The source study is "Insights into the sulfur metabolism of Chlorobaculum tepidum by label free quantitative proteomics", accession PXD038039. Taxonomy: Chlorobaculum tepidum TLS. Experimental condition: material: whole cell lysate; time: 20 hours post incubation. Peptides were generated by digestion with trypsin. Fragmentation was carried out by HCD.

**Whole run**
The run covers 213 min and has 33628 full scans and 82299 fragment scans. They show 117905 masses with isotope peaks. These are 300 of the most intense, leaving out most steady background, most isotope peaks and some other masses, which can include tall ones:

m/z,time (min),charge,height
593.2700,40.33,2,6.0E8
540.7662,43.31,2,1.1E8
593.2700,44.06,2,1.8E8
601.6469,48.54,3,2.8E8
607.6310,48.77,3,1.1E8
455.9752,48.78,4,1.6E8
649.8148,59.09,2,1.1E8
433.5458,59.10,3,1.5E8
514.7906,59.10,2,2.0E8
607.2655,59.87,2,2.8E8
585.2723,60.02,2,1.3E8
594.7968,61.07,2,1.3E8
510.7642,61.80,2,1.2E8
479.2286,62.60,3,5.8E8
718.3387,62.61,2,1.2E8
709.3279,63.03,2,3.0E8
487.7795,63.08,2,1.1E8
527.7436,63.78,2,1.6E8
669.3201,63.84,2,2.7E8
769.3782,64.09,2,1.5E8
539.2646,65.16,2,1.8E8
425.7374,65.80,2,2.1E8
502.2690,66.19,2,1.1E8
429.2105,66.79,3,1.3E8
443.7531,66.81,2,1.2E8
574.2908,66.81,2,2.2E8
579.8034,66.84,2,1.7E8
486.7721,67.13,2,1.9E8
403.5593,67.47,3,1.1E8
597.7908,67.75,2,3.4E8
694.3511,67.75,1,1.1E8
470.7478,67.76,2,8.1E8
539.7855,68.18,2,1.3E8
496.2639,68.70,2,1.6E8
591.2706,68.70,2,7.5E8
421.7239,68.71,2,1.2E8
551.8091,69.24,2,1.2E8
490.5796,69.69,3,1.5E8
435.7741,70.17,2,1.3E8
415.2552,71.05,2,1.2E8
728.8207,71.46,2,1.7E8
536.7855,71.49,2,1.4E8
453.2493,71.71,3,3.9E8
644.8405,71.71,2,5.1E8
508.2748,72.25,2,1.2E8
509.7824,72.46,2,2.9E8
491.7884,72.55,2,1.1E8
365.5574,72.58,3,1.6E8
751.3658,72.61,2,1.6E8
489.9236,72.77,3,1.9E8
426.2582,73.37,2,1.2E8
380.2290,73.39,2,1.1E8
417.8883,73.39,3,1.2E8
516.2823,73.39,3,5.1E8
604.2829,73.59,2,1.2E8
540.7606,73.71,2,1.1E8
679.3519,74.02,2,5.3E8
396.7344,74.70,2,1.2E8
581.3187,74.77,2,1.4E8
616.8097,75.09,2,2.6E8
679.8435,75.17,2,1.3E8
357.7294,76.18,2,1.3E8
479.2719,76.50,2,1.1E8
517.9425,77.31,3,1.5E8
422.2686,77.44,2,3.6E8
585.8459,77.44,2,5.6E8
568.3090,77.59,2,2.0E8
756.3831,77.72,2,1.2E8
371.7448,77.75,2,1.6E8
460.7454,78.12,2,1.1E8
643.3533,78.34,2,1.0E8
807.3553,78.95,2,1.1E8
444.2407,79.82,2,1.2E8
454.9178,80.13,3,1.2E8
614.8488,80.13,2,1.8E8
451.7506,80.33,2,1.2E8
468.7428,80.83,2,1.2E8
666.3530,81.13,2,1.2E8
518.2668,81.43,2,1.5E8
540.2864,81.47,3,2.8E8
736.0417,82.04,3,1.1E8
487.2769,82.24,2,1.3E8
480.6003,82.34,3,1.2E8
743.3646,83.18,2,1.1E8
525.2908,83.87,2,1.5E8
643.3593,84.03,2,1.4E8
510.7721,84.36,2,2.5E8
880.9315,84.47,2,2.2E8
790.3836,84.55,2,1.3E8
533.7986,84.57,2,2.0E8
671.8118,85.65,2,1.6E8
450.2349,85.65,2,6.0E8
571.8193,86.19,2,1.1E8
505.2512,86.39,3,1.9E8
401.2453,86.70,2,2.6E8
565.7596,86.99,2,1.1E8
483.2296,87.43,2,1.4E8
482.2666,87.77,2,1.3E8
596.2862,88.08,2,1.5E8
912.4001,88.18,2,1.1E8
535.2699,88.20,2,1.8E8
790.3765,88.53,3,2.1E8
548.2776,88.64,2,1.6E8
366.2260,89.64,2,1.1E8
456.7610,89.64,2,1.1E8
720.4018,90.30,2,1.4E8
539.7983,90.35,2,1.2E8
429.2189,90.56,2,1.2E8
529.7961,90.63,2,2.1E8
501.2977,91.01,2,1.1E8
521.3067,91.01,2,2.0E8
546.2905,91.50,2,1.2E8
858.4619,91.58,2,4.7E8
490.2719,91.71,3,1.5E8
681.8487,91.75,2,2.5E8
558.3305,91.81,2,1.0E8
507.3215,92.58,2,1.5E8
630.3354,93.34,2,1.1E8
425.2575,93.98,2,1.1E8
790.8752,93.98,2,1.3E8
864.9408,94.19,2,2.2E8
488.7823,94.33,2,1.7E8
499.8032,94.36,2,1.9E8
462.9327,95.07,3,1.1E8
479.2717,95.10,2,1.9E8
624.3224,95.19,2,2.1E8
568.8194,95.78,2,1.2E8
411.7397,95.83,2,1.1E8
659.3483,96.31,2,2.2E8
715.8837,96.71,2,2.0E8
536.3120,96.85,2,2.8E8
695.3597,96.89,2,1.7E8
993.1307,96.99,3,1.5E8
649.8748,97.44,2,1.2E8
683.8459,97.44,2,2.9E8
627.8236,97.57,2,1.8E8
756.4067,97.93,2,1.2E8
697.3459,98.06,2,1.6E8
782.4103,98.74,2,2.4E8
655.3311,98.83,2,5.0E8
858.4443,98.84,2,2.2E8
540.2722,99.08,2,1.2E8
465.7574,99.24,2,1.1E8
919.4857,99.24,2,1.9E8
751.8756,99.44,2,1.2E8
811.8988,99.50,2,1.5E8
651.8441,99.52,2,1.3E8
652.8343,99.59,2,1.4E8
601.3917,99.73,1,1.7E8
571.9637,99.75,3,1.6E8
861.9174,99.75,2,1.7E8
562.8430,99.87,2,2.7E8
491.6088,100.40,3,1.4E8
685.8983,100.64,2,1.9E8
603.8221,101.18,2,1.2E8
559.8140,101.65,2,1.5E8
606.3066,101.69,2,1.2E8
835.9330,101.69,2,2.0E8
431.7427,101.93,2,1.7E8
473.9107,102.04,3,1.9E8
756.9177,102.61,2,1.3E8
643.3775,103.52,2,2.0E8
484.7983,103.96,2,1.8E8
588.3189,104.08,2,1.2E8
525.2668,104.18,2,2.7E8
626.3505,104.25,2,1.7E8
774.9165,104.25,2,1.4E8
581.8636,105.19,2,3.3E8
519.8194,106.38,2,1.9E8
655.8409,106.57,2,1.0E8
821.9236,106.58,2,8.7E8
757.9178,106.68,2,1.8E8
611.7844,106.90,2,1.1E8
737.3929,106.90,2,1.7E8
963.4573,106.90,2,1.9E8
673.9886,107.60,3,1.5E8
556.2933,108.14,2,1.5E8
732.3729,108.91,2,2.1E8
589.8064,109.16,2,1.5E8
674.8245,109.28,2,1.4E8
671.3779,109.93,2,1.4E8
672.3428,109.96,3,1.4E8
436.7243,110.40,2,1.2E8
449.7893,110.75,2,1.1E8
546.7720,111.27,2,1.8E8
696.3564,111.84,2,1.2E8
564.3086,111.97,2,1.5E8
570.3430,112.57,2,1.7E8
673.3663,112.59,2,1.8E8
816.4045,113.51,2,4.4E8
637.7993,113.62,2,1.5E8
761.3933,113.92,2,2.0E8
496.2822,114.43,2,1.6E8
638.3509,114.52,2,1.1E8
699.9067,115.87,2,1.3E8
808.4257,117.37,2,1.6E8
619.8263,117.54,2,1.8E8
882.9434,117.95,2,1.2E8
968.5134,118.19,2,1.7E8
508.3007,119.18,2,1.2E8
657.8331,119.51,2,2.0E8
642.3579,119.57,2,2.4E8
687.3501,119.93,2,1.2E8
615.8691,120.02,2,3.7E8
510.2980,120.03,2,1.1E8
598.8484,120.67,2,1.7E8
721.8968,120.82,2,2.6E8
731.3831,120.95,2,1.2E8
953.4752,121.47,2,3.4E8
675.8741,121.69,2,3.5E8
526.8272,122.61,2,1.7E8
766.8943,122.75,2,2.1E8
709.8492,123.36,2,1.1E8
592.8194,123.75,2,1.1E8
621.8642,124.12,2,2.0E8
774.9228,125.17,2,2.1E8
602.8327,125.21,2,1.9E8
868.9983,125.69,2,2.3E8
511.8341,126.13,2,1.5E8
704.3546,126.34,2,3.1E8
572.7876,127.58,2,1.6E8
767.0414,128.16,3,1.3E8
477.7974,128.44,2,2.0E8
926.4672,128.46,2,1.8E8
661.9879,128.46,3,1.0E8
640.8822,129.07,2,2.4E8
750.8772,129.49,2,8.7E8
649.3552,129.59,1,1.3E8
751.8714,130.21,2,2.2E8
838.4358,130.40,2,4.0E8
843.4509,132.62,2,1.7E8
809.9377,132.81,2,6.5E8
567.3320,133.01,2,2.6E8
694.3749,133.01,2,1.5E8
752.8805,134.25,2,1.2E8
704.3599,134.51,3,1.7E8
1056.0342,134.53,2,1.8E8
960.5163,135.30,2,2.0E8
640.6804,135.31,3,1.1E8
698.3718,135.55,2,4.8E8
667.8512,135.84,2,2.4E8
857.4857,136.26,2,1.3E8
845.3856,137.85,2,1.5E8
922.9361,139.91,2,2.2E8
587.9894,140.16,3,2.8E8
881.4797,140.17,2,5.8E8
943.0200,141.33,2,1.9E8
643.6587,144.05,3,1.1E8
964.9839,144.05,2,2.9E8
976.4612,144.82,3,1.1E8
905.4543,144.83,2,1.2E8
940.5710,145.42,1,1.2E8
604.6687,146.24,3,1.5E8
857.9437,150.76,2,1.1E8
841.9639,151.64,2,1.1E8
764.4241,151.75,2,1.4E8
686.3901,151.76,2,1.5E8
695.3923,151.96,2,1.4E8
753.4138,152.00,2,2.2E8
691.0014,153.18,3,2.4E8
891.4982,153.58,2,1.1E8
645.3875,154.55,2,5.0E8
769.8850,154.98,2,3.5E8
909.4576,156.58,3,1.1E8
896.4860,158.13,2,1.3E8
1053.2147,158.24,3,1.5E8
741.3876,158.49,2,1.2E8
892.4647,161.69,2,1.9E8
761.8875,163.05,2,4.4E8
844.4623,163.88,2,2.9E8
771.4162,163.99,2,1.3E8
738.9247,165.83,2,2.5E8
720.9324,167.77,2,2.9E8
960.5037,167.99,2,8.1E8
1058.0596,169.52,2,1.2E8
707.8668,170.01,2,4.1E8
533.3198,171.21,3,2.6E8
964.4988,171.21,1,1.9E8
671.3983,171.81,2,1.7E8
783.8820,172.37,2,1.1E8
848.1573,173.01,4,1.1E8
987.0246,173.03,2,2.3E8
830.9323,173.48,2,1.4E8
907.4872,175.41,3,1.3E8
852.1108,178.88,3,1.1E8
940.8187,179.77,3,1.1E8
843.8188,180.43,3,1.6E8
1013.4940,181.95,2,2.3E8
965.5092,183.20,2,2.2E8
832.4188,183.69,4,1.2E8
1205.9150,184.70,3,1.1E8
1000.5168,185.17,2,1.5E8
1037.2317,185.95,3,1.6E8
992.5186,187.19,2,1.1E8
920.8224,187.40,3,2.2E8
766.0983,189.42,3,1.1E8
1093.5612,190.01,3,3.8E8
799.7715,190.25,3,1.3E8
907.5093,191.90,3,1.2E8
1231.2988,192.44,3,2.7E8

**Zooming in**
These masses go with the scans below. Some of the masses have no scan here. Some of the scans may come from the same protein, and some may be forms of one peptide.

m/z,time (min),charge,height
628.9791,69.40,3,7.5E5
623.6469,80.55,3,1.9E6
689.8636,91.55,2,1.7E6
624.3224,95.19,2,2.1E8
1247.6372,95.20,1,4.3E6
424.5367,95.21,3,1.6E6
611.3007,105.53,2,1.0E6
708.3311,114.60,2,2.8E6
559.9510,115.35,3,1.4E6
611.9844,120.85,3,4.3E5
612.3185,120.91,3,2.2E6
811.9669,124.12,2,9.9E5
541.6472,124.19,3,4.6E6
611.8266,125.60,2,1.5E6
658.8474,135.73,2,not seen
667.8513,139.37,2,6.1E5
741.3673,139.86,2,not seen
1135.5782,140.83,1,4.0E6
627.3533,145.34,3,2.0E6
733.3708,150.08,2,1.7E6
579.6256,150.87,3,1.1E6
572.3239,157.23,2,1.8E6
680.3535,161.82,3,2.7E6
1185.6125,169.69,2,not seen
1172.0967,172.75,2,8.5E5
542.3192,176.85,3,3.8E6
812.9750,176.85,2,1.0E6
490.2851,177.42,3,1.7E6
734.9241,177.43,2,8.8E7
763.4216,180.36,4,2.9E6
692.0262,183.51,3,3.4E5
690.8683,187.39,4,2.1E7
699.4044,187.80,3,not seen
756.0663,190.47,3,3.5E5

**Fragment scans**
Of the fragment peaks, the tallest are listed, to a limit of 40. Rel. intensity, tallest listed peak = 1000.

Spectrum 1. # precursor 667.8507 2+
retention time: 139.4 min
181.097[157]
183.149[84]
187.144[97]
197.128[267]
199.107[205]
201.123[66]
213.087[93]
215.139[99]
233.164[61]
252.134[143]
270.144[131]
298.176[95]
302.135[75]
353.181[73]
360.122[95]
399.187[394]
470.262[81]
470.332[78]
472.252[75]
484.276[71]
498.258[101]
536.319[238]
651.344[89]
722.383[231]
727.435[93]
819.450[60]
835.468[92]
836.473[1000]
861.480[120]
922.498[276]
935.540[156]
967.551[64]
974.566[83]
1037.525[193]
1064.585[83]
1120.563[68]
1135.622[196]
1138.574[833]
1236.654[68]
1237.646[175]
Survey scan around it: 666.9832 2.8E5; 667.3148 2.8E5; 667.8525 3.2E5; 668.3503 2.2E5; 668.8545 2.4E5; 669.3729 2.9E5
Likeliest peptide: PVTDSIADFITR [99%]
Annotation: {"b2": 197.128, "b3": 298.176, "y6-NH3(2+)": 353.181, "y4": 536.319, "y5": 651.344, "y6": 722.383, "y7": 835.468, "y8": 922.498, "y9": 1037.525, "y10-H2O": 1120.563, "y10": 1138.574, "y11": 1237.646}

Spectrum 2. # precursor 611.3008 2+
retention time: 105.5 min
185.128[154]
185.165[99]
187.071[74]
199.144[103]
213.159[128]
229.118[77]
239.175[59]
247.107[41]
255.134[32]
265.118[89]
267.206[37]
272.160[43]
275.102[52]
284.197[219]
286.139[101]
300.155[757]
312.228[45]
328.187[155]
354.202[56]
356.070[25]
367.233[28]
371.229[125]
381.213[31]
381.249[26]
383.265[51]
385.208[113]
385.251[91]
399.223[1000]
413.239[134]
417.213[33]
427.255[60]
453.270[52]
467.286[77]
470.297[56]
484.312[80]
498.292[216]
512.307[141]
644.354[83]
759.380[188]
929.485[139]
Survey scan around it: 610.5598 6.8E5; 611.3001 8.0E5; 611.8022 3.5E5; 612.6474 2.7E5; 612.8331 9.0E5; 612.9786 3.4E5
Likeliest peptide: EYGIDMQPLR [90%]
Annotation: {"a2": 265.118, "b2-H2O": 275.102, "y3": 385.251, "y5": 644.354, "y6": 759.380, "y8": 929.485}

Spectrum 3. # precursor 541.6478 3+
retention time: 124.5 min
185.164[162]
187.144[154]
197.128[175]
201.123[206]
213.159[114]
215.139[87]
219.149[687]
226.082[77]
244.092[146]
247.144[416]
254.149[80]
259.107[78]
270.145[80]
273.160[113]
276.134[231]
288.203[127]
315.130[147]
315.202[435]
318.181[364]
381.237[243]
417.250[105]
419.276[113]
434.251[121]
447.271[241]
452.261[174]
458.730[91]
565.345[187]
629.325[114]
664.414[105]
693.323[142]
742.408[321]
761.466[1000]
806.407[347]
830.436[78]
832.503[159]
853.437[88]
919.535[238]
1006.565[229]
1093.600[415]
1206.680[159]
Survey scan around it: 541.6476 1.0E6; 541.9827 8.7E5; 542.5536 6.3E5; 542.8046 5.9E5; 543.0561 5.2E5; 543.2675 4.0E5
Likeliest peptide: AVFVLSSSAPVLHPAK [99%]
Annotation: {"internal VL-CO": 185.164, "internal PV": 197.128, "y2-NH3": 201.123, "internal VL": 213.159, "internal VF-CO": 219.149, "internal VF": 247.144, "y3": 315.202, "b3": 318.181, "y7(2+)": 381.237, "b4": 417.250, "y4-H2O": 434.251, "internal PVLH": 447.271, "y4": 452.261, "y5": 565.345, "y6": 664.414, "y7": 761.466, "y8": 832.503, "y9": 919.535, "y10": 1006.565, "y11": 1093.600, "y12": 1206.680}

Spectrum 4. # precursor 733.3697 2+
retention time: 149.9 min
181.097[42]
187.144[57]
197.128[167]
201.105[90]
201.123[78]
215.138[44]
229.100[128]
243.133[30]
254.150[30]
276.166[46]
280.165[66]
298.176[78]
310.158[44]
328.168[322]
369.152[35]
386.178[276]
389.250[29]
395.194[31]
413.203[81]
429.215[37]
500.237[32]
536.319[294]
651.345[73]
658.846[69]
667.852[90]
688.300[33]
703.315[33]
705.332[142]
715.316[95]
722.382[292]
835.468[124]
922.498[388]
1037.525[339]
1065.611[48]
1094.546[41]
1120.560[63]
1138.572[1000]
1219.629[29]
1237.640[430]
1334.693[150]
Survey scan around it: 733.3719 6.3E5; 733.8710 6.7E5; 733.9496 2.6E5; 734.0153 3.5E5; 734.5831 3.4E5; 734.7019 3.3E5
Against scan 1, the neutral mass is about 131.04 Da heavier. Recurring here: that scan's y4, y5, y6, y7, y8, y9, y10 and y11. Moved by the same mass: that scan's b2 to 328.168 (b3 here), b3 to 429.215 (b4 here).
Likeliest peptide: MPVTDSIADFITR [99%]
Annotation: {"internal IT-CO": 187.144, "internal PV": 197.128, "a2": 201.105, "internal VT": 201.123, "internal IT": 215.138, "b2": 229.100, "y2": 276.166, "internal PVT-H2O": 280.165, "internal PVT": 298.176, "b3-H2O": 310.158, "b3": 328.168, "y3": 389.250, "internal PVTD": 413.203, "b4": 429.215, "internal PVTDS": 500.237, "y4": 536.319, "y5": 651.345, "y12-H2O(2+)": 658.846, "y12(2+)": 667.852, "y6": 722.382, "y7": 835.468, "y8": 922.498, "y9": 1037.525, "y10-H2O": 1120.560, "y10": 1138.572, "y11-H2O": 1219.629, "y11": 1237.640, "y12": 1334.693}

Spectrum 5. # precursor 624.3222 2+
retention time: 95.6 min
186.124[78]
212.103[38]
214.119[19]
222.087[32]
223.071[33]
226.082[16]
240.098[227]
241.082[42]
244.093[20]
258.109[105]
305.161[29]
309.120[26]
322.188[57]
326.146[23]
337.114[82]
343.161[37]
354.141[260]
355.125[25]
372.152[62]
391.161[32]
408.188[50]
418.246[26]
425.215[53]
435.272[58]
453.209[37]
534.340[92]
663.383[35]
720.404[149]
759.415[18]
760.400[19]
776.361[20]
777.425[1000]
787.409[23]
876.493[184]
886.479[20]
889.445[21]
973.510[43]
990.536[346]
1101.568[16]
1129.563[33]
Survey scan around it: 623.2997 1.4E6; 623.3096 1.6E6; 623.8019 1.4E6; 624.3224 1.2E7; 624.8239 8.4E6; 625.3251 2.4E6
Likeliest peptide: EQNVGGEVLFR [99%]
Annotation: {"internal NV-CO": 186.124, "internal NV": 214.119, "internal GGE-H2O": 226.082, "b2-H2O": 240.098, "b2-NH3": 241.082, "internal GGE": 244.093, "b2": 258.109, "y2-NH3": 305.161, "y2": 322.188, "internal VGGE": 343.161, "b3-H2O": 354.141, "b3-NH3": 355.125, "b3": 372.152, "y3-NH3": 418.246, "y3": 435.272, "b4-H2O": 453.209, "y4": 534.340, "y5": 663.383, "y6": 720.404, "y7-H2O": 759.415, "y7-NH3": 760.400, "y7": 777.425, "y8": 876.493, "y9-NH3": 973.510, "y9": 990.536, "y10-NH3": 1101.568}

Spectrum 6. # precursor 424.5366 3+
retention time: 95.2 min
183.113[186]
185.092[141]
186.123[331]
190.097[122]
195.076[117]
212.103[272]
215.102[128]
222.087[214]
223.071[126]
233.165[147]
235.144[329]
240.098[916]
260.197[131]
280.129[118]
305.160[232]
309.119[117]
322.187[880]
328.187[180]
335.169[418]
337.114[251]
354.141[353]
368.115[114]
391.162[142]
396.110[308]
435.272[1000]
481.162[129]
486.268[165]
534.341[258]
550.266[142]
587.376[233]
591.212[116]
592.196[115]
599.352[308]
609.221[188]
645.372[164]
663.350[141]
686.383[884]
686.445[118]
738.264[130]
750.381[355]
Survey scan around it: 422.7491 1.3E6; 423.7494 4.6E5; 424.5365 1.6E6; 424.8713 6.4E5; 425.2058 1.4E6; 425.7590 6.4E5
Against scan 5, the neutral mass is about 23.96 Da heavier. The peaks in common include scan 5's y2, y3 and y4. Moved by the same mass: that scan's b3 to 396.110.
Likeliest peptide: EQNVGGEVLFR, carrying an aluminium ion in place of three protons (+23.958 Da) at an undetermined site [90%]
Annotation: {"y2-NH3": 305.160, "y2": 322.187, "a3": 368.115, "b3": 396.110, "y3": 435.272, "y4": 534.341, "b6-H2O": 591.212, "b6-NH3": 592.196, "b6": 609.221, "y5-H2O": 645.372, "b7": 738.264}

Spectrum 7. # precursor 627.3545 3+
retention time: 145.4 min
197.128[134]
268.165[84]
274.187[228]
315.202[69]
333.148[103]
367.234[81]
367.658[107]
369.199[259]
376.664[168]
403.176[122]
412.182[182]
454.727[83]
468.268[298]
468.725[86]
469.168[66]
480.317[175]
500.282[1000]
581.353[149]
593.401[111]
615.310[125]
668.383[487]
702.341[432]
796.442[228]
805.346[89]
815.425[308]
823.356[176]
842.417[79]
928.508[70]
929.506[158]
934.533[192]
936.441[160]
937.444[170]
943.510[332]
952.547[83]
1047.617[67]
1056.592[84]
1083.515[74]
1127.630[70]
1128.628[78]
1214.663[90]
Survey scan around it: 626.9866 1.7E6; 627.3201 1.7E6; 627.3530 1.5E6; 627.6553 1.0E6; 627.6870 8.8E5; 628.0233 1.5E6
Likeliest peptide: IPVAVITNGSLLSDPEVR [90%]
Annotation: {"internal PVA": 268.165, "y2": 274.187, "internal PVAV": 367.234, "b5": 480.317, "y4": 500.282, "b6": 593.401, "y5": 615.310, "y6": 702.341, "y7": 815.425, "y8": 928.508, "b10-H2O": 934.533, "b10": 952.547, "b11-H2O": 1047.617}

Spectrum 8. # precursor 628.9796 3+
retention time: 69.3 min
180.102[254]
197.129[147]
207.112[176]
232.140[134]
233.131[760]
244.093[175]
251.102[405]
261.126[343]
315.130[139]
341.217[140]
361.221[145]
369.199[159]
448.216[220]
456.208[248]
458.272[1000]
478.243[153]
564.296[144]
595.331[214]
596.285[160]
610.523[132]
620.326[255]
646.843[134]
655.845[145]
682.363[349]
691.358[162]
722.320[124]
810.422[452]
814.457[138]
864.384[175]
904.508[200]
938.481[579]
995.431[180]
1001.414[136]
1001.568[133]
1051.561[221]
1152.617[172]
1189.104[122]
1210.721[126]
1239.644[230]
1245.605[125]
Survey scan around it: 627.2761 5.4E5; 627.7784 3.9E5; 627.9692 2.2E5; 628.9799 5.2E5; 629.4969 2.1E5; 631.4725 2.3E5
Likeliest peptide: M[Oxidation]LDQAASTIQQSHPSVR [99%]
Annotation: {"b2-CH4SO": 197.129, "a2": 233.131, "internal DQ": 244.093, "b2": 261.126, "internal DQA": 315.130, "y3": 361.221, "y4": 458.272, "y5": 595.331, "y11(2+)": 620.326, "y12-H2O(2+)": 646.843, "y12(2+)": 655.845, "y6": 682.363, "y13(2+)": 691.358, "y7": 810.422, "y8": 938.481, "y9": 1051.561, "y10": 1152.617, "y11": 1239.644}

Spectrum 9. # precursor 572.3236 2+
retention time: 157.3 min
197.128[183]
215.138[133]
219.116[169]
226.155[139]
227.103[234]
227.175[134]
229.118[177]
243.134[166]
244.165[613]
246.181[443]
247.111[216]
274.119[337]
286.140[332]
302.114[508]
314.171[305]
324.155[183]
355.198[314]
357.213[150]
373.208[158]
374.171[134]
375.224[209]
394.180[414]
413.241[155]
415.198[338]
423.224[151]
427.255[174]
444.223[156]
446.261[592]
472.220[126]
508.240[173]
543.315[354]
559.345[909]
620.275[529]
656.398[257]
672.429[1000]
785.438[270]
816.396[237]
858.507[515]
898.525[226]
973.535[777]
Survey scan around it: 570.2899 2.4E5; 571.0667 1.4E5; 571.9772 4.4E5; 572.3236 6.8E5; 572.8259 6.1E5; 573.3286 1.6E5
Likeliest peptide: GLDWLIAEVK [99%]
Annotation: {"internal LI": 227.175, "internal LD": 229.118, "y2": 246.181, "internal DW-CO": 274.119, "b3": 286.140, "internal DW": 302.114, "internal IAE": 314.171, "y3-H2O": 357.213, "y3": 375.224, "internal IAEV": 413.241, "internal LDW": 415.198, "internal LIAE": 427.255, "a4": 444.223, "y4": 446.261, "b4": 472.220, "y5": 559.345, "y6": 672.429, "y7": 858.507, "y8": 973.535}

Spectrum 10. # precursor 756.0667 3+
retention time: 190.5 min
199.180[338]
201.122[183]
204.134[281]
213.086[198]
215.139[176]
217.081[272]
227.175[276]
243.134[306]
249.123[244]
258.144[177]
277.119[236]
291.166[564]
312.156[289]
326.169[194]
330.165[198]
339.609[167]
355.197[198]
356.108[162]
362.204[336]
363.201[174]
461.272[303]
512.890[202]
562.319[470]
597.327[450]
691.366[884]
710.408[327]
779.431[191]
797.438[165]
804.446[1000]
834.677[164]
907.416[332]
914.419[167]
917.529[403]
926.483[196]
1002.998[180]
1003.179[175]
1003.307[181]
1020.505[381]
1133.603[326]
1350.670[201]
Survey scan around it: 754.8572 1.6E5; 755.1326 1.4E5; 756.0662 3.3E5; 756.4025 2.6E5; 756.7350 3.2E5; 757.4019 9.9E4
Likeliest peptide: EFFPKEEILSEILETVASGK [99%]
Annotation: {"internal IL-CO": 199.180, "internal LS": 201.122, "y2": 204.134, "internal EI-CO": 215.139, "internal SE": 217.081, "internal IL": 227.175, "internal EI": 243.134, "a2": 249.123, "internal KE": 258.144, "b2": 277.119, "y3": 291.166, "internal LSE-H2O": 312.156, "internal LSE": 330.165, "internal PKE": 355.197, "y4": 362.204, "y5": 461.272, "y6": 562.319, "internal PKEEI": 597.327, "y7": 691.366, "internal PKEEIL": 710.408, "y8": 804.446, "b7": 907.416, "y9": 917.529, "b8": 1020.505, "parent(2+)": 1133.603}

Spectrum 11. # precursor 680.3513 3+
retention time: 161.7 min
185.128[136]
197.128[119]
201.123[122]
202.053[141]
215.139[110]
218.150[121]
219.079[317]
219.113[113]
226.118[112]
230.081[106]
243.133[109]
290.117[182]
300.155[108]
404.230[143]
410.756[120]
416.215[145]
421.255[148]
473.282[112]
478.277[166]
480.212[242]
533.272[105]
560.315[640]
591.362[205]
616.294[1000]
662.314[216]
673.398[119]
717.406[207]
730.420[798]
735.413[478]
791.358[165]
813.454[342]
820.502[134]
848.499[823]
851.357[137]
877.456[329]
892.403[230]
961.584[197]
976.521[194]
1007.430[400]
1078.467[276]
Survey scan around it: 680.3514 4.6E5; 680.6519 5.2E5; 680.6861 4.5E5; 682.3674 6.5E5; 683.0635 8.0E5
Likeliest peptide: AVIHGISGILADTEEEWAK [99%]
Annotation: {"internal LA": 185.128, "y2-NH3": 201.123, "y2": 218.150, "internal LAD": 300.155, "y3": 404.230, "b4": 421.255, "b5": 478.277, "y4": 533.272, "b6": 591.362, "y5": 662.314, "b8-H2O": 717.406, "b8": 735.413, "y6": 791.358, "a9": 820.502, "b9": 848.499, "y7": 892.403, "b10": 961.584, "y8": 1007.430, "y9": 1078.467}
Probably mixed in: AM[Oxidation]AFLADDFYM[Oxidation]GLSQAVR, charge 3, m/z 679.98; its peaks: b2 219.079, b3 290.117, y4 473.282, y5 560.315, y6 673.398, y7 730.420, b8 851.357, y8 877.456

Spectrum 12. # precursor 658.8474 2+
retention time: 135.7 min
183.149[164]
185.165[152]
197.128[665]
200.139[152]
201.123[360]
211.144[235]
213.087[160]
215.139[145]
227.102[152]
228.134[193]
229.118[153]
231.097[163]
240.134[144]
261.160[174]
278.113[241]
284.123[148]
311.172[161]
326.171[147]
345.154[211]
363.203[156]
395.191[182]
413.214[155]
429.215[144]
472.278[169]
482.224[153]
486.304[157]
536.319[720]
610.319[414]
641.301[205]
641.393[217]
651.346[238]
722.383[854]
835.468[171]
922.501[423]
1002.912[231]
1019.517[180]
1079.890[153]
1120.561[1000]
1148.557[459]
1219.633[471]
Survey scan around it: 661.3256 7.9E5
Against scan 1, this peptide measures about 18.01 Da lighter. The peaks in common include that scan's b2, y4, y5, y6, y7 and y8. Shifted by that mass: that scan's y9 to 1019.517, y10 to 1120.561, y11 to 1219.633.
Likeliest peptide: PVTD[Dehydrated]SIADFITR [85%]
Annotation: {"b2": 197.128, "internal VT": 201.123, "internal IT": 215.139, "internal FI": 261.160, "b4": 395.191, "b5": 482.224, "y4": 536.319, "y11(2+)": 610.319, "y5": 651.346, "y6": 722.383, "y7": 835.468, "y8": 922.501, "y9": 1019.517, "y10": 1120.561, "y11": 1219.633}

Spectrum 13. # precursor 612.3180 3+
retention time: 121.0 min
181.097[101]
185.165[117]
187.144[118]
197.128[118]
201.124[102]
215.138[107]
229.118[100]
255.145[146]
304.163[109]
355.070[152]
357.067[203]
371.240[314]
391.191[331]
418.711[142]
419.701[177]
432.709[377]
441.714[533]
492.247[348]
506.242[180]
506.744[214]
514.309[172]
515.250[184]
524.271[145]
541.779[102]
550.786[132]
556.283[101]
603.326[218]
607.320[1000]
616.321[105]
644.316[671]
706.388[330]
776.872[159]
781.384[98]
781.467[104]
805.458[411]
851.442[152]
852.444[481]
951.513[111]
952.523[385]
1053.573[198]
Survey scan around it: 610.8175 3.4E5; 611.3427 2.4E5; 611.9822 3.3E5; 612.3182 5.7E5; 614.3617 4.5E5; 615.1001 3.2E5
Likeliest peptide: RFNPEHTFVVPTAYR isolated at M+1 [90%]
Annotation: {"internal VP": 197.128, "y5(2+)": 304.163, "b6(2+)": 391.191, "b7-H2O(2+)": 432.709, "b7(2+)": 441.714, "b8-H2O(2+)": 506.242, "b8-H2O(2+) iso1": 506.744, "b8(2+)": 515.250, "y5": 607.320, "a5": 616.321, "b5": 644.316, "y6": 706.388, "y7": 805.458, "y8": 952.523, "y9": 1053.573}

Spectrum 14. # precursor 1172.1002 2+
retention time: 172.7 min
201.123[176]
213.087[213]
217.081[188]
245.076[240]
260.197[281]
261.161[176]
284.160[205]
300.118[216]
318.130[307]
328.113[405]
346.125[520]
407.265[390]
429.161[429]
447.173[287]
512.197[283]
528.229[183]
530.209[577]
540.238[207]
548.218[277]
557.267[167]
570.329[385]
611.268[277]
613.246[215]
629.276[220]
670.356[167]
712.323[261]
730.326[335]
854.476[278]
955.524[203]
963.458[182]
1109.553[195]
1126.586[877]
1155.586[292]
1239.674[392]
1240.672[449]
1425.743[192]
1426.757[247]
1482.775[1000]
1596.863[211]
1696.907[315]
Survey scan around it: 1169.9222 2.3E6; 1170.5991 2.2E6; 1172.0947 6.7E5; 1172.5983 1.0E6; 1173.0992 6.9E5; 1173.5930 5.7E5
Likeliest peptide: TTDETVTIGWIGNTGNLYFLK [98%]
Annotation: {"internal TV": 201.123, "internal TD": 217.081, "internal DE": 245.076, "y2": 260.197, "internal FL": 261.161, "b3-H2O": 300.118, "b3": 318.130, "internal TDE-H2O": 328.113, "internal TDE": 346.125, "y3": 407.265, "b4-H2O": 429.161, "b4": 447.173, "b5-H2O": 530.209, "b5": 548.218, "y4": 570.329, "b6-H2O": 629.276, "b7-H2O": 730.326, "y7": 854.476, "y8": 955.524, "y10-NH3": 1109.553, "y10": 1126.586, "y11": 1239.674, "y11 iso1": 1240.672, "y12": 1425.743, "y12 iso1": 1426.757, "y13": 1482.775, "y15": 1696.907}

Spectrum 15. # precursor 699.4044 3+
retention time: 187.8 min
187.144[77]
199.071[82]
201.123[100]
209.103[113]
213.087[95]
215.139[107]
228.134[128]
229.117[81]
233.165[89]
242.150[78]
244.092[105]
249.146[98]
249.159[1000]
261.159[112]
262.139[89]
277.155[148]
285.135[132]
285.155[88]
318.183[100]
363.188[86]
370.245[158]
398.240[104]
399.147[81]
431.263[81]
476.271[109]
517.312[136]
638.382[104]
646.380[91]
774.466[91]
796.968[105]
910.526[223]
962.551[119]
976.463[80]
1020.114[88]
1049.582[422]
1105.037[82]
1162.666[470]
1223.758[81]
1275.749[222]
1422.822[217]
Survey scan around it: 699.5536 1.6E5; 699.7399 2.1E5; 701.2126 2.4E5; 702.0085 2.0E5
Likeliest peptide: YLGGLGLFILSTSKGILTDK [99%]
Annotation: {"internal LT-CO": 187.144, "internal LS": 201.123, "internal LT": 215.139, "internal LGG": 228.134, "internal LF-CO": 233.165, "a2": 249.159, "internal LF": 261.159, "y2": 262.139, "b2": 277.155, "internal GGLG": 285.155, "internal GLF": 318.183, "y3": 363.188, "internal LGLF": 431.263, "y4": 476.271, "y12(2+)": 638.382, "y6": 646.380, "y7": 774.466, "y15(2+)": 796.968, "y18(2+)": 910.526, "y9": 962.551, "y10": 1049.582, "y11": 1162.666, "y12": 1275.749, "y13": 1422.822}

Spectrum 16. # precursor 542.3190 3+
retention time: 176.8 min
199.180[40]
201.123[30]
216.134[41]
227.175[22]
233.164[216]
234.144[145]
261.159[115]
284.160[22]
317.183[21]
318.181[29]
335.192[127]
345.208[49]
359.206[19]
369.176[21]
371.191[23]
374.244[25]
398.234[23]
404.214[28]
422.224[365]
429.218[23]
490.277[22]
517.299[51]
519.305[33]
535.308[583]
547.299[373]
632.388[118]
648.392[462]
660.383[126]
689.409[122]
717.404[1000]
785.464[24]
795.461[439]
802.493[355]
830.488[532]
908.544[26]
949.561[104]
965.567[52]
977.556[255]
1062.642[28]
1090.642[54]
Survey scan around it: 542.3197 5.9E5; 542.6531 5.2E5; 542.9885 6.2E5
Likeliest peptide: RYLGGLGLFILSTSK [99%]
Annotation: {"internal IL-CO": 199.180, "internal LS": 201.123, "y2-H2O": 216.134, "internal IL": 227.175, "internal LF-CO": 233.164, "y2": 234.144, "internal LF": 261.159, "y3-H2O": 317.183, "internal GLF": 318.181, "y3": 335.192, "b7(2+)": 359.206, "internal LFI": 374.244, "y7(2+)": 398.234, "y4-H2O": 404.214, "y4": 422.224, "b4": 490.277, "y5-H2O": 517.299, "a5": 519.305, "y5": 535.308, "b5": 547.299, "a6": 632.388, "y6": 648.392, "b6": 660.383, "a7": 689.409, "b7": 717.404, "y7": 795.461, "a8": 802.493, "b8": 830.488, "y8": 908.544, "a9": 949.561, "y9": 965.567, "b9": 977.556, "a10": 1062.642, "b10": 1090.642}

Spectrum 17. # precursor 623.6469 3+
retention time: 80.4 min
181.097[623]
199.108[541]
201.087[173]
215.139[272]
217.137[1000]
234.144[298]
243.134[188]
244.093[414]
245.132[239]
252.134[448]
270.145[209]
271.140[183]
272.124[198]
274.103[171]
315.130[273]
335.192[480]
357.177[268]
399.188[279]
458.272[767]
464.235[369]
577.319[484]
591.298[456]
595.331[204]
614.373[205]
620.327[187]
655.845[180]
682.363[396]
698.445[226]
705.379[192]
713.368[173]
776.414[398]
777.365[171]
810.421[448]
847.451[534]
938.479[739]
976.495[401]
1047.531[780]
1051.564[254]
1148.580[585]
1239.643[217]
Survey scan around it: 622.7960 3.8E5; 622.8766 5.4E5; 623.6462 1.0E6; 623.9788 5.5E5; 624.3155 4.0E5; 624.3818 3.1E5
Relative to scan 8, the neutral mass is about 16.00 Da lighter. Shared peaks include that scan's y5, y6, y7, y8, y9, y11, y11(2+) and y12(2+). Moved by the same mass: scan 8's b2 to 245.132.
Likeliest peptide: MLDQAASTIQQSHPSVR [99%]
Annotation: {"a2": 217.137, "b2": 245.132, "internal QAA": 271.140, "internal DQA": 315.130, "internal LDQ": 357.177, "y4": 458.272, "y5-H2O": 577.319, "y5": 595.331, "y11(2+)": 620.327, "y12(2+)": 655.845, "y6": 682.363, "y7": 810.421, "y8": 938.479, "y9": 1051.564, "y11": 1239.643}

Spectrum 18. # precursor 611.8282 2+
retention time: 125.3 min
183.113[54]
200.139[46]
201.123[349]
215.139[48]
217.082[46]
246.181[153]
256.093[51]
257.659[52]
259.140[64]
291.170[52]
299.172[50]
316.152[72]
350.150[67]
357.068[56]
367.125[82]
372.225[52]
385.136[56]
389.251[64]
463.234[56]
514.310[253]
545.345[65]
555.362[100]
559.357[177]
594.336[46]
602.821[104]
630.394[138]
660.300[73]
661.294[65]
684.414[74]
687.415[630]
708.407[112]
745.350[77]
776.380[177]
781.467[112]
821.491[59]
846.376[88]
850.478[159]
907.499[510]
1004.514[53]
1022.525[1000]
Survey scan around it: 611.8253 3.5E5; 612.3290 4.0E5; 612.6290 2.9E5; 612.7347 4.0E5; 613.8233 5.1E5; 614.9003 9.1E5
Likeliest peptide: QGSELYWIVK [90%]
Annotation: {"y2": 246.181, "b3-NH3": 256.093, "b4-NH3": 385.136, "y4": 545.345, "parent-H2O(2+)": 602.821, "b6-H2O": 660.300, "b6-NH3": 661.294, "y5": 708.407, "y6": 821.491, "b7-H2O": 846.376}

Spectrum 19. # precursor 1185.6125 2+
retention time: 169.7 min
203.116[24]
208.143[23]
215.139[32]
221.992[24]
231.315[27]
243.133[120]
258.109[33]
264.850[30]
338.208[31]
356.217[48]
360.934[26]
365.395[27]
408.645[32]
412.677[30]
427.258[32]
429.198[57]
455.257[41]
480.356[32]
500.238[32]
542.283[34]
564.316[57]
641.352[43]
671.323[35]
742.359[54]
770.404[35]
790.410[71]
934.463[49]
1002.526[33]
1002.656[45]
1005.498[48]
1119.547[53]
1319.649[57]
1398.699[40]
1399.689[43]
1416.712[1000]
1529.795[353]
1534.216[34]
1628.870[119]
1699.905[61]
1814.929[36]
Likeliest peptide: ELLEADAVLPSLNAGSPELFER [98%]
Annotation: {"a2": 215.139, "b2": 243.133, "internal ADA": 258.109, "b3-H2O": 338.208, "b3": 356.217, "internal LLEA": 427.258, "internal LEAD": 429.198, "y4": 564.316, "b6": 671.323, "b7": 742.359, "y6": 790.410, "y8": 934.463, "y9": 1005.498, "y10": 1119.547, "y12": 1319.649, "y13-H2O": 1398.699, "y13-NH3": 1399.689, "y13": 1416.712, "y14": 1529.795, "y15": 1628.870, "y16": 1699.905, "y17": 1814.929}

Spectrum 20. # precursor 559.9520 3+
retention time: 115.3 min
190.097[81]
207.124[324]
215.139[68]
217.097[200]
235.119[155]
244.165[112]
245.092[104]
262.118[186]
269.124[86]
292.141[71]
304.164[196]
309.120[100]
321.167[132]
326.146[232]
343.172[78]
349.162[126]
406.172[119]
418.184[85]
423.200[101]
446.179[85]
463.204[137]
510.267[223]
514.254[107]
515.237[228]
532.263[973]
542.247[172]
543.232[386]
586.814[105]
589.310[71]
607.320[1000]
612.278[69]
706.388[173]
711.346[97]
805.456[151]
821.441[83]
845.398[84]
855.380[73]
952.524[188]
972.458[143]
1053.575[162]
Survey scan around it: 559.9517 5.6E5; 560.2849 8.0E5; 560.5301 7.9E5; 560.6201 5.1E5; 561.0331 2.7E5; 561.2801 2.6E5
Likeliest peptide: FNPEHTFVVPTAYR [99%]
Annotation: {"b2-NH3": 245.092, "b2": 262.118, "y5(2+)": 304.164, "y4": 510.267, "y10-H2O(2+)": 586.814, "y5-H2O": 589.310, "y5": 607.320, "internal PEHTF": 612.278, "y6": 706.388, "internal PEHTFV": 711.346, "y7": 805.456, "b7-H2O": 855.380, "y8": 952.524, "b8": 972.458, "y9": 1053.575}

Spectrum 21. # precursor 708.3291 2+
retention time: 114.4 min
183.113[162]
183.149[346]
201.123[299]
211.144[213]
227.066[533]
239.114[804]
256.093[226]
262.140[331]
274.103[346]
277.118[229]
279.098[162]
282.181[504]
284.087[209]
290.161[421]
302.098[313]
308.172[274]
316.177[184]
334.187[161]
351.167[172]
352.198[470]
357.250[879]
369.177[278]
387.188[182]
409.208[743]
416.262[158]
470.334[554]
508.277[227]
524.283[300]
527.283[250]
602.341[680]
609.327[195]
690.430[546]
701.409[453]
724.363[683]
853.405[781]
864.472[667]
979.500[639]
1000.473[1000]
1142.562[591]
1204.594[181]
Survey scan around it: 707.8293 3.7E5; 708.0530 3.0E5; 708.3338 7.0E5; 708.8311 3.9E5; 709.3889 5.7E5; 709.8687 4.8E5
Likeliest peptide: SGEYDYVWLQR [90%]
Annotation: {"b3-H2O": 256.093, "b3": 274.103, "y3": 416.262, "y4": 602.341, "y5": 701.409, "y6": 864.472, "y7": 979.500, "y8": 1142.562}
Probably mixed in: EDGLFEAESYVR, charge 2, m/z 707.83; its peaks: b3 302.098, y4 524.283, y6 724.363, y7 853.405, y8 1000.473

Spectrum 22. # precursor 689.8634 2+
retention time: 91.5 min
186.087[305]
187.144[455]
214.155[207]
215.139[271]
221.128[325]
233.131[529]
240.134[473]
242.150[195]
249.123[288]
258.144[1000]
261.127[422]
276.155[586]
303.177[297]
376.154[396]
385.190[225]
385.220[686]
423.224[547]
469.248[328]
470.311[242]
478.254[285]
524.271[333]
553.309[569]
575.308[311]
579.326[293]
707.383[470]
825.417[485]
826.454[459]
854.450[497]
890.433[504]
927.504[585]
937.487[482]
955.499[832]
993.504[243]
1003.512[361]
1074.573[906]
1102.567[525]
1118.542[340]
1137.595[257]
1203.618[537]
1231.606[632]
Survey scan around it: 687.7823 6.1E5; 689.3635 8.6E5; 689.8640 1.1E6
Likeliest peptide: IDRPAPGFTFEK isolated at M+1 [99%]
Annotation: {"internal FT-CO": 221.128, "internal FT": 249.123, "y2-H2O": 258.144, "y2": 276.155, "b3": 385.220, "y3": 423.224, "b9-H2O(2+)": 469.248, "b9(2+)": 478.254, "y4": 524.271, "b5": 553.309, "y10(2+)": 575.308, "b7": 707.383, "y7": 825.417, "a8": 826.454, "b8": 854.450, "a9": 927.504, "b9-H2O": 937.487, "b9": 955.499, "y9": 993.504, "a10": 1074.573, "b10": 1102.567, "a11": 1203.618, "b11": 1231.606}

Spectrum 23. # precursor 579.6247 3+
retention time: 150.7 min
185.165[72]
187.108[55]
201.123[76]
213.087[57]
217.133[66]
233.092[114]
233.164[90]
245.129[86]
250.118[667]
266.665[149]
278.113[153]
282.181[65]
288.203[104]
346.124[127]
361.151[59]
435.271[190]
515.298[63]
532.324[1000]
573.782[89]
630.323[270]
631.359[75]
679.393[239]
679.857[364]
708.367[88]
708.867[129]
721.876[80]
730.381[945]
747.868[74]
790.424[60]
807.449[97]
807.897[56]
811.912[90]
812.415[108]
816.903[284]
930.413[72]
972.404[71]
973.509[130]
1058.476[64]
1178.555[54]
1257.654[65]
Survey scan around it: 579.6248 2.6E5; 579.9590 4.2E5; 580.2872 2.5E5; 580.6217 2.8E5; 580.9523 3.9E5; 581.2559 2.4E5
Likeliest peptide: NYTVITSEQFPFIR, carrying a sodium ion in place of a proton (+21.982 Da) at an undetermined site [90%]
Annotation: {"internal TV": 201.123, "internal FP-CO": 217.133, "internal FP": 245.129, "a2": 250.118, "y4(2+)": 266.665, "b2": 278.113, "y2": 288.203, "b3-H2O": 361.151, "y3": 435.271, "y4-NH3": 515.298, "y4": 532.324, "y9(2+)": 573.782, "y10(2+)": 630.323, "y5": 679.393, "y11(2+)": 679.857, "y12(2+)": 730.381, "y6-NH3": 790.424, "y6": 807.449, "y13(2+)": 811.912, "y13(2+) iso1": 812.415, "b8": 930.413, "b9": 1058.476}

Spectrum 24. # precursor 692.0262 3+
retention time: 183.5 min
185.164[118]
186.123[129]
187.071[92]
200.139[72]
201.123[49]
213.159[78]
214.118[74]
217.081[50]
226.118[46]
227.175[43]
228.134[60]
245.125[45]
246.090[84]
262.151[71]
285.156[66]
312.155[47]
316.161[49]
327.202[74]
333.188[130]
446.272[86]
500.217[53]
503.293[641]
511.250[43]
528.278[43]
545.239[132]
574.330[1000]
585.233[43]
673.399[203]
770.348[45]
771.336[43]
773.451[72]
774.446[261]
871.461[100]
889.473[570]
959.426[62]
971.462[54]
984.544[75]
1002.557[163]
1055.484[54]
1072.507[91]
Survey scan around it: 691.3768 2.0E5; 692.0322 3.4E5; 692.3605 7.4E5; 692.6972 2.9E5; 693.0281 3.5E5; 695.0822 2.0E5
Likeliest peptide: GEMNLGSVGNLLDTVAGIASR [99%]
Annotation: {"b2": 187.071, "internal NL-CO": 200.139, "internal TV": 201.123, "internal DT": 217.081, "internal LL": 227.175, "internal NL": 228.134, "y2-NH3": 245.125, "internal MN": 246.090, "y2": 262.151, "internal NLG": 285.156, "y3-NH3": 316.161, "y3": 333.188, "y4": 446.272, "y5": 503.293, "b5": 545.239, "y6": 574.330, "b6-NH3": 585.233, "y7": 673.399, "b8-H2O": 770.348, "b8-NH3": 771.336, "y8": 774.446, "y9-H2O": 871.461, "y9": 889.473, "b10": 959.426, "y10-H2O": 984.544, "y10": 1002.557, "b11-NH3": 1055.484, "b11": 1072.507}

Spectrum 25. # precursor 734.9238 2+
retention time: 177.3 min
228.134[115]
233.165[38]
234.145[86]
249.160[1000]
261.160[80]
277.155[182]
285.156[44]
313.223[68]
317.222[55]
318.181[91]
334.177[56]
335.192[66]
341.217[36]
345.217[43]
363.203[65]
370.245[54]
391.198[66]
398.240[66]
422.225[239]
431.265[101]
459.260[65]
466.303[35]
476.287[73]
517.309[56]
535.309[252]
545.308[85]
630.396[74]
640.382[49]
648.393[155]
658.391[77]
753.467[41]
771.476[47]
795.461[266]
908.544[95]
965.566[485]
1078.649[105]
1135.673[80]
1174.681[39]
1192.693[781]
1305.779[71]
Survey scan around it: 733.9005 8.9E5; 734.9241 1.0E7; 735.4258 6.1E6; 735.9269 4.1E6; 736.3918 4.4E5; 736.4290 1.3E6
Against scan 16, this peptide measures about 156.10 Da lighter. Shared peaks include that scan's y2, y3, y4, y5, y6, y7, y8 and y9. Shifted by that mass: that scan's b4 to 334.177 (b3 here), b5 to 391.198 (b4 here).
Likeliest peptide: YLGGLGLFILSTSK [99%]
Annotation: {"internal LGG": 228.134, "internal LF-CO": 233.165, "y2": 234.145, "a2": 249.160, "internal LF": 261.160, "b2": 277.155, "internal GGLG": 285.156, "internal GLF": 318.181, "b3": 334.177, "y3": 335.192, "internal LGGL": 341.217, "a4": 363.203, "b4": 391.198, "y4": 422.225, "internal LGLF": 431.265, "y5": 535.309, "y6": 648.393, "y7": 795.461, "y8": 908.544, "y9": 965.566, "y10": 1078.649, "y11": 1135.673, "y12-H2O": 1174.681, "y12": 1192.693, "y13": 1305.779}

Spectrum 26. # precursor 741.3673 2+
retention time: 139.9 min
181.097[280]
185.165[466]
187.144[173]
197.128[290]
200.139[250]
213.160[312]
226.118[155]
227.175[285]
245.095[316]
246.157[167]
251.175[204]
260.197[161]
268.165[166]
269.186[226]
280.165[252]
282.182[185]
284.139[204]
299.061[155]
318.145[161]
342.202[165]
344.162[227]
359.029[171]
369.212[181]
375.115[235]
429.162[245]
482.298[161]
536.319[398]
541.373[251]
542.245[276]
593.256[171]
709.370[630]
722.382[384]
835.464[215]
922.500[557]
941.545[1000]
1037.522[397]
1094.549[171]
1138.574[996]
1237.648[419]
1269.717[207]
Relative to scan 4, this peptide measures about 16.00 Da heavier. Shared peaks include scan 4's y4, y6, y7, y8, y9, y10 and y11. Shifted by that mass: that scan's b2 to 245.095, b3 to 344.162.
Likeliest peptide: M[Oxidation]PVTDSIADFITR [99%]
Annotation: {"b2-CH4SO": 181.097, "b2": 245.095, "b3-CH4SO": 280.165, "b3": 344.162, "y4": 536.319, "parent-CH4SO(2+)": 709.370, "y6": 722.382, "y7": 835.464, "y8": 922.500, "y9": 1037.522, "y10": 1138.574, "y11": 1237.648}

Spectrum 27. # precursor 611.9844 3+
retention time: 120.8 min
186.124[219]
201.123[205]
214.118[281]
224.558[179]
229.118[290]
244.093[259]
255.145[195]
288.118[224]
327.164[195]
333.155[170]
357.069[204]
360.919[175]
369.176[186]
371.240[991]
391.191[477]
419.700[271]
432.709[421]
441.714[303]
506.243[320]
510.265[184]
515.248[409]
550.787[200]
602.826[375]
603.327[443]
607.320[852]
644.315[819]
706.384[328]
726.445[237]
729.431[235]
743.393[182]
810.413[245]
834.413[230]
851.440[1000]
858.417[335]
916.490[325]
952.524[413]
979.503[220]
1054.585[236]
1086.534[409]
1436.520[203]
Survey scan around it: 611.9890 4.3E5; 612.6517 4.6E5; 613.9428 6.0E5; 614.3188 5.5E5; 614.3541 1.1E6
Compared with scan 20, this peptide measures about 156.10 Da heavier. The peaks in common include scan 20's y4, y5, y6 and y8.
Likeliest peptide: RFNPEHTFVVPTAYR [99%]
Annotation: {"b6(2+)": 391.191, "b7-H2O(2+)": 432.709, "b7(2+)": 441.714, "b8-H2O(2+)": 506.243, "y4": 510.265, "b8(2+)": 515.248, "y5": 607.320, "b5": 644.315, "y6": 706.384, "y8": 952.524}

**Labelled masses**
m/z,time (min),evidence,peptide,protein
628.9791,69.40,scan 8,M[Oxidation]LDQAASTIQQSHPSVR,Glycosyl transferase (Q8KFV2)
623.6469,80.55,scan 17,MLDQAASTIQQSHPSVR,Glycosyl transferase (Q8KFV2)
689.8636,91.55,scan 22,IDRPAPGFTFEK isolated at M+1,MoaA/nifB/pqqE family protein (Q8KCI1)
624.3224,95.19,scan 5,EQNVGGEVLFR,rpsH
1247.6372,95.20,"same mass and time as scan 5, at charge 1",EQNVGGEVLFR,rpsH
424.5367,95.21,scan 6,"EQNVGGEVLFR, carrying an aluminium ion in place of three protons (+23.958 Da) at an undetermined site",rpsH
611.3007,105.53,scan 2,EYGIDMQPLR,Glycosyl transferase (Q8KFV2)
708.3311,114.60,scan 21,SGEYDYVWLQR,Glycosyl transferase (Q8KFV2)
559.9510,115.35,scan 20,FNPEHTFVVPTAYR,Glycosyl transferase (Q8KFV2)
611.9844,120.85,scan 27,RFNPEHTFVVPTAYR,Glycosyl transferase (Q8KFV2)
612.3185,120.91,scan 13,RFNPEHTFVVPTAYR isolated at M+1,Glycosyl transferase (Q8KFV2)
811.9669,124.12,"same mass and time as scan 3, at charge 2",AVFVLSSSAPVLHPAK,MoaA/nifB/pqqE family protein (Q8KCI1)
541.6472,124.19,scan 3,AVFVLSSSAPVLHPAK,MoaA/nifB/pqqE family protein (Q8KCI1)
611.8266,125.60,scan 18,QGSELYWIVK,MoaA/nifB/pqqE family protein (Q8KCI1)
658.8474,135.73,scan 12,PVTD[Dehydrated]SIADFITR,rpsH
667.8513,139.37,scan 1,PVTDSIADFITR,rpsH
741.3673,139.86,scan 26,M[Oxidation]PVTDSIADFITR,rpsH
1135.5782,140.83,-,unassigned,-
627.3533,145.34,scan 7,IPVAVITNGSLLSDPEVR,MoaA/nifB/pqqE family protein (Q8KCI1)
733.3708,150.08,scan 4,MPVTDSIADFITR,rpsH
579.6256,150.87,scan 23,"NYTVITSEQFPFIR plus a sodium ion in place of a proton (+21.982 Da), site not determined",rpsH
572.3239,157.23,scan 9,GLDWLIAEVK,MoaA/nifB/pqqE family protein (Q8KCI1)
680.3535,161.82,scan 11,AVIHGISGILADTEEEWAK,Glycosyl transferase (Q8KFV2)
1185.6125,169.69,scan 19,ELLEADAVLPSLNAGSPELFER,MoaA/nifB/pqqE family protein (Q8KCI1)
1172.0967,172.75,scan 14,TTDETVTIGWIGNTGNLYFLK,Glycosyl transferase (Q8KFV2)
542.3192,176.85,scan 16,RYLGGLGLFILSTSK,rpsH
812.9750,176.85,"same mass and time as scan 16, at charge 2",RYLGGLGLFILSTSK,rpsH
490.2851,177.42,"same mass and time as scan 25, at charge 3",YLGGLGLFILSTSK,rpsH
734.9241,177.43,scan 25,YLGGLGLFILSTSK,rpsH
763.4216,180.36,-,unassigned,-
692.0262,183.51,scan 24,GEMNLGSVGNLLDTVAGIASR,MoaA/nifB/pqqE family protein (Q8KCI1)
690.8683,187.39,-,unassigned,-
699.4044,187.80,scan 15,YLGGLGLFILSTSKGILTDK,rpsH
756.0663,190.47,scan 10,EFFPKEEILSEILETVASGK,MoaA/nifB/pqqE family protein (Q8KCI1)

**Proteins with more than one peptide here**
- Scans 1, 4, 5, 6, 12, 15, 16, 23, 25 and 26: 7 peptides of Small ribosomal subunit protein uS8 (rpsH, P59031). These scans cover residues 1-13, 48-61, 95-115 and 119-129 of its 131 residues.
- Scans 2, 8, 11, 13, 14, 17, 20, 21 and 27: 7 peptides of Glycosyl transferase (CT0219, Q8KFV2). These scans cover residues 39-48, 64-74, 147-161, 171-208 and 283-301 of its 354 residues.
- Scans 3, 7, 9, 10, 18, 19, 22 and 24: 8 peptides of MoaA/nifB/pqqE family protein (CT1440, Q8KCI1). These scans cover residues 48-67, 85-94, 99-116, 118-151, 224-260 and 301-310 of its 312 residues.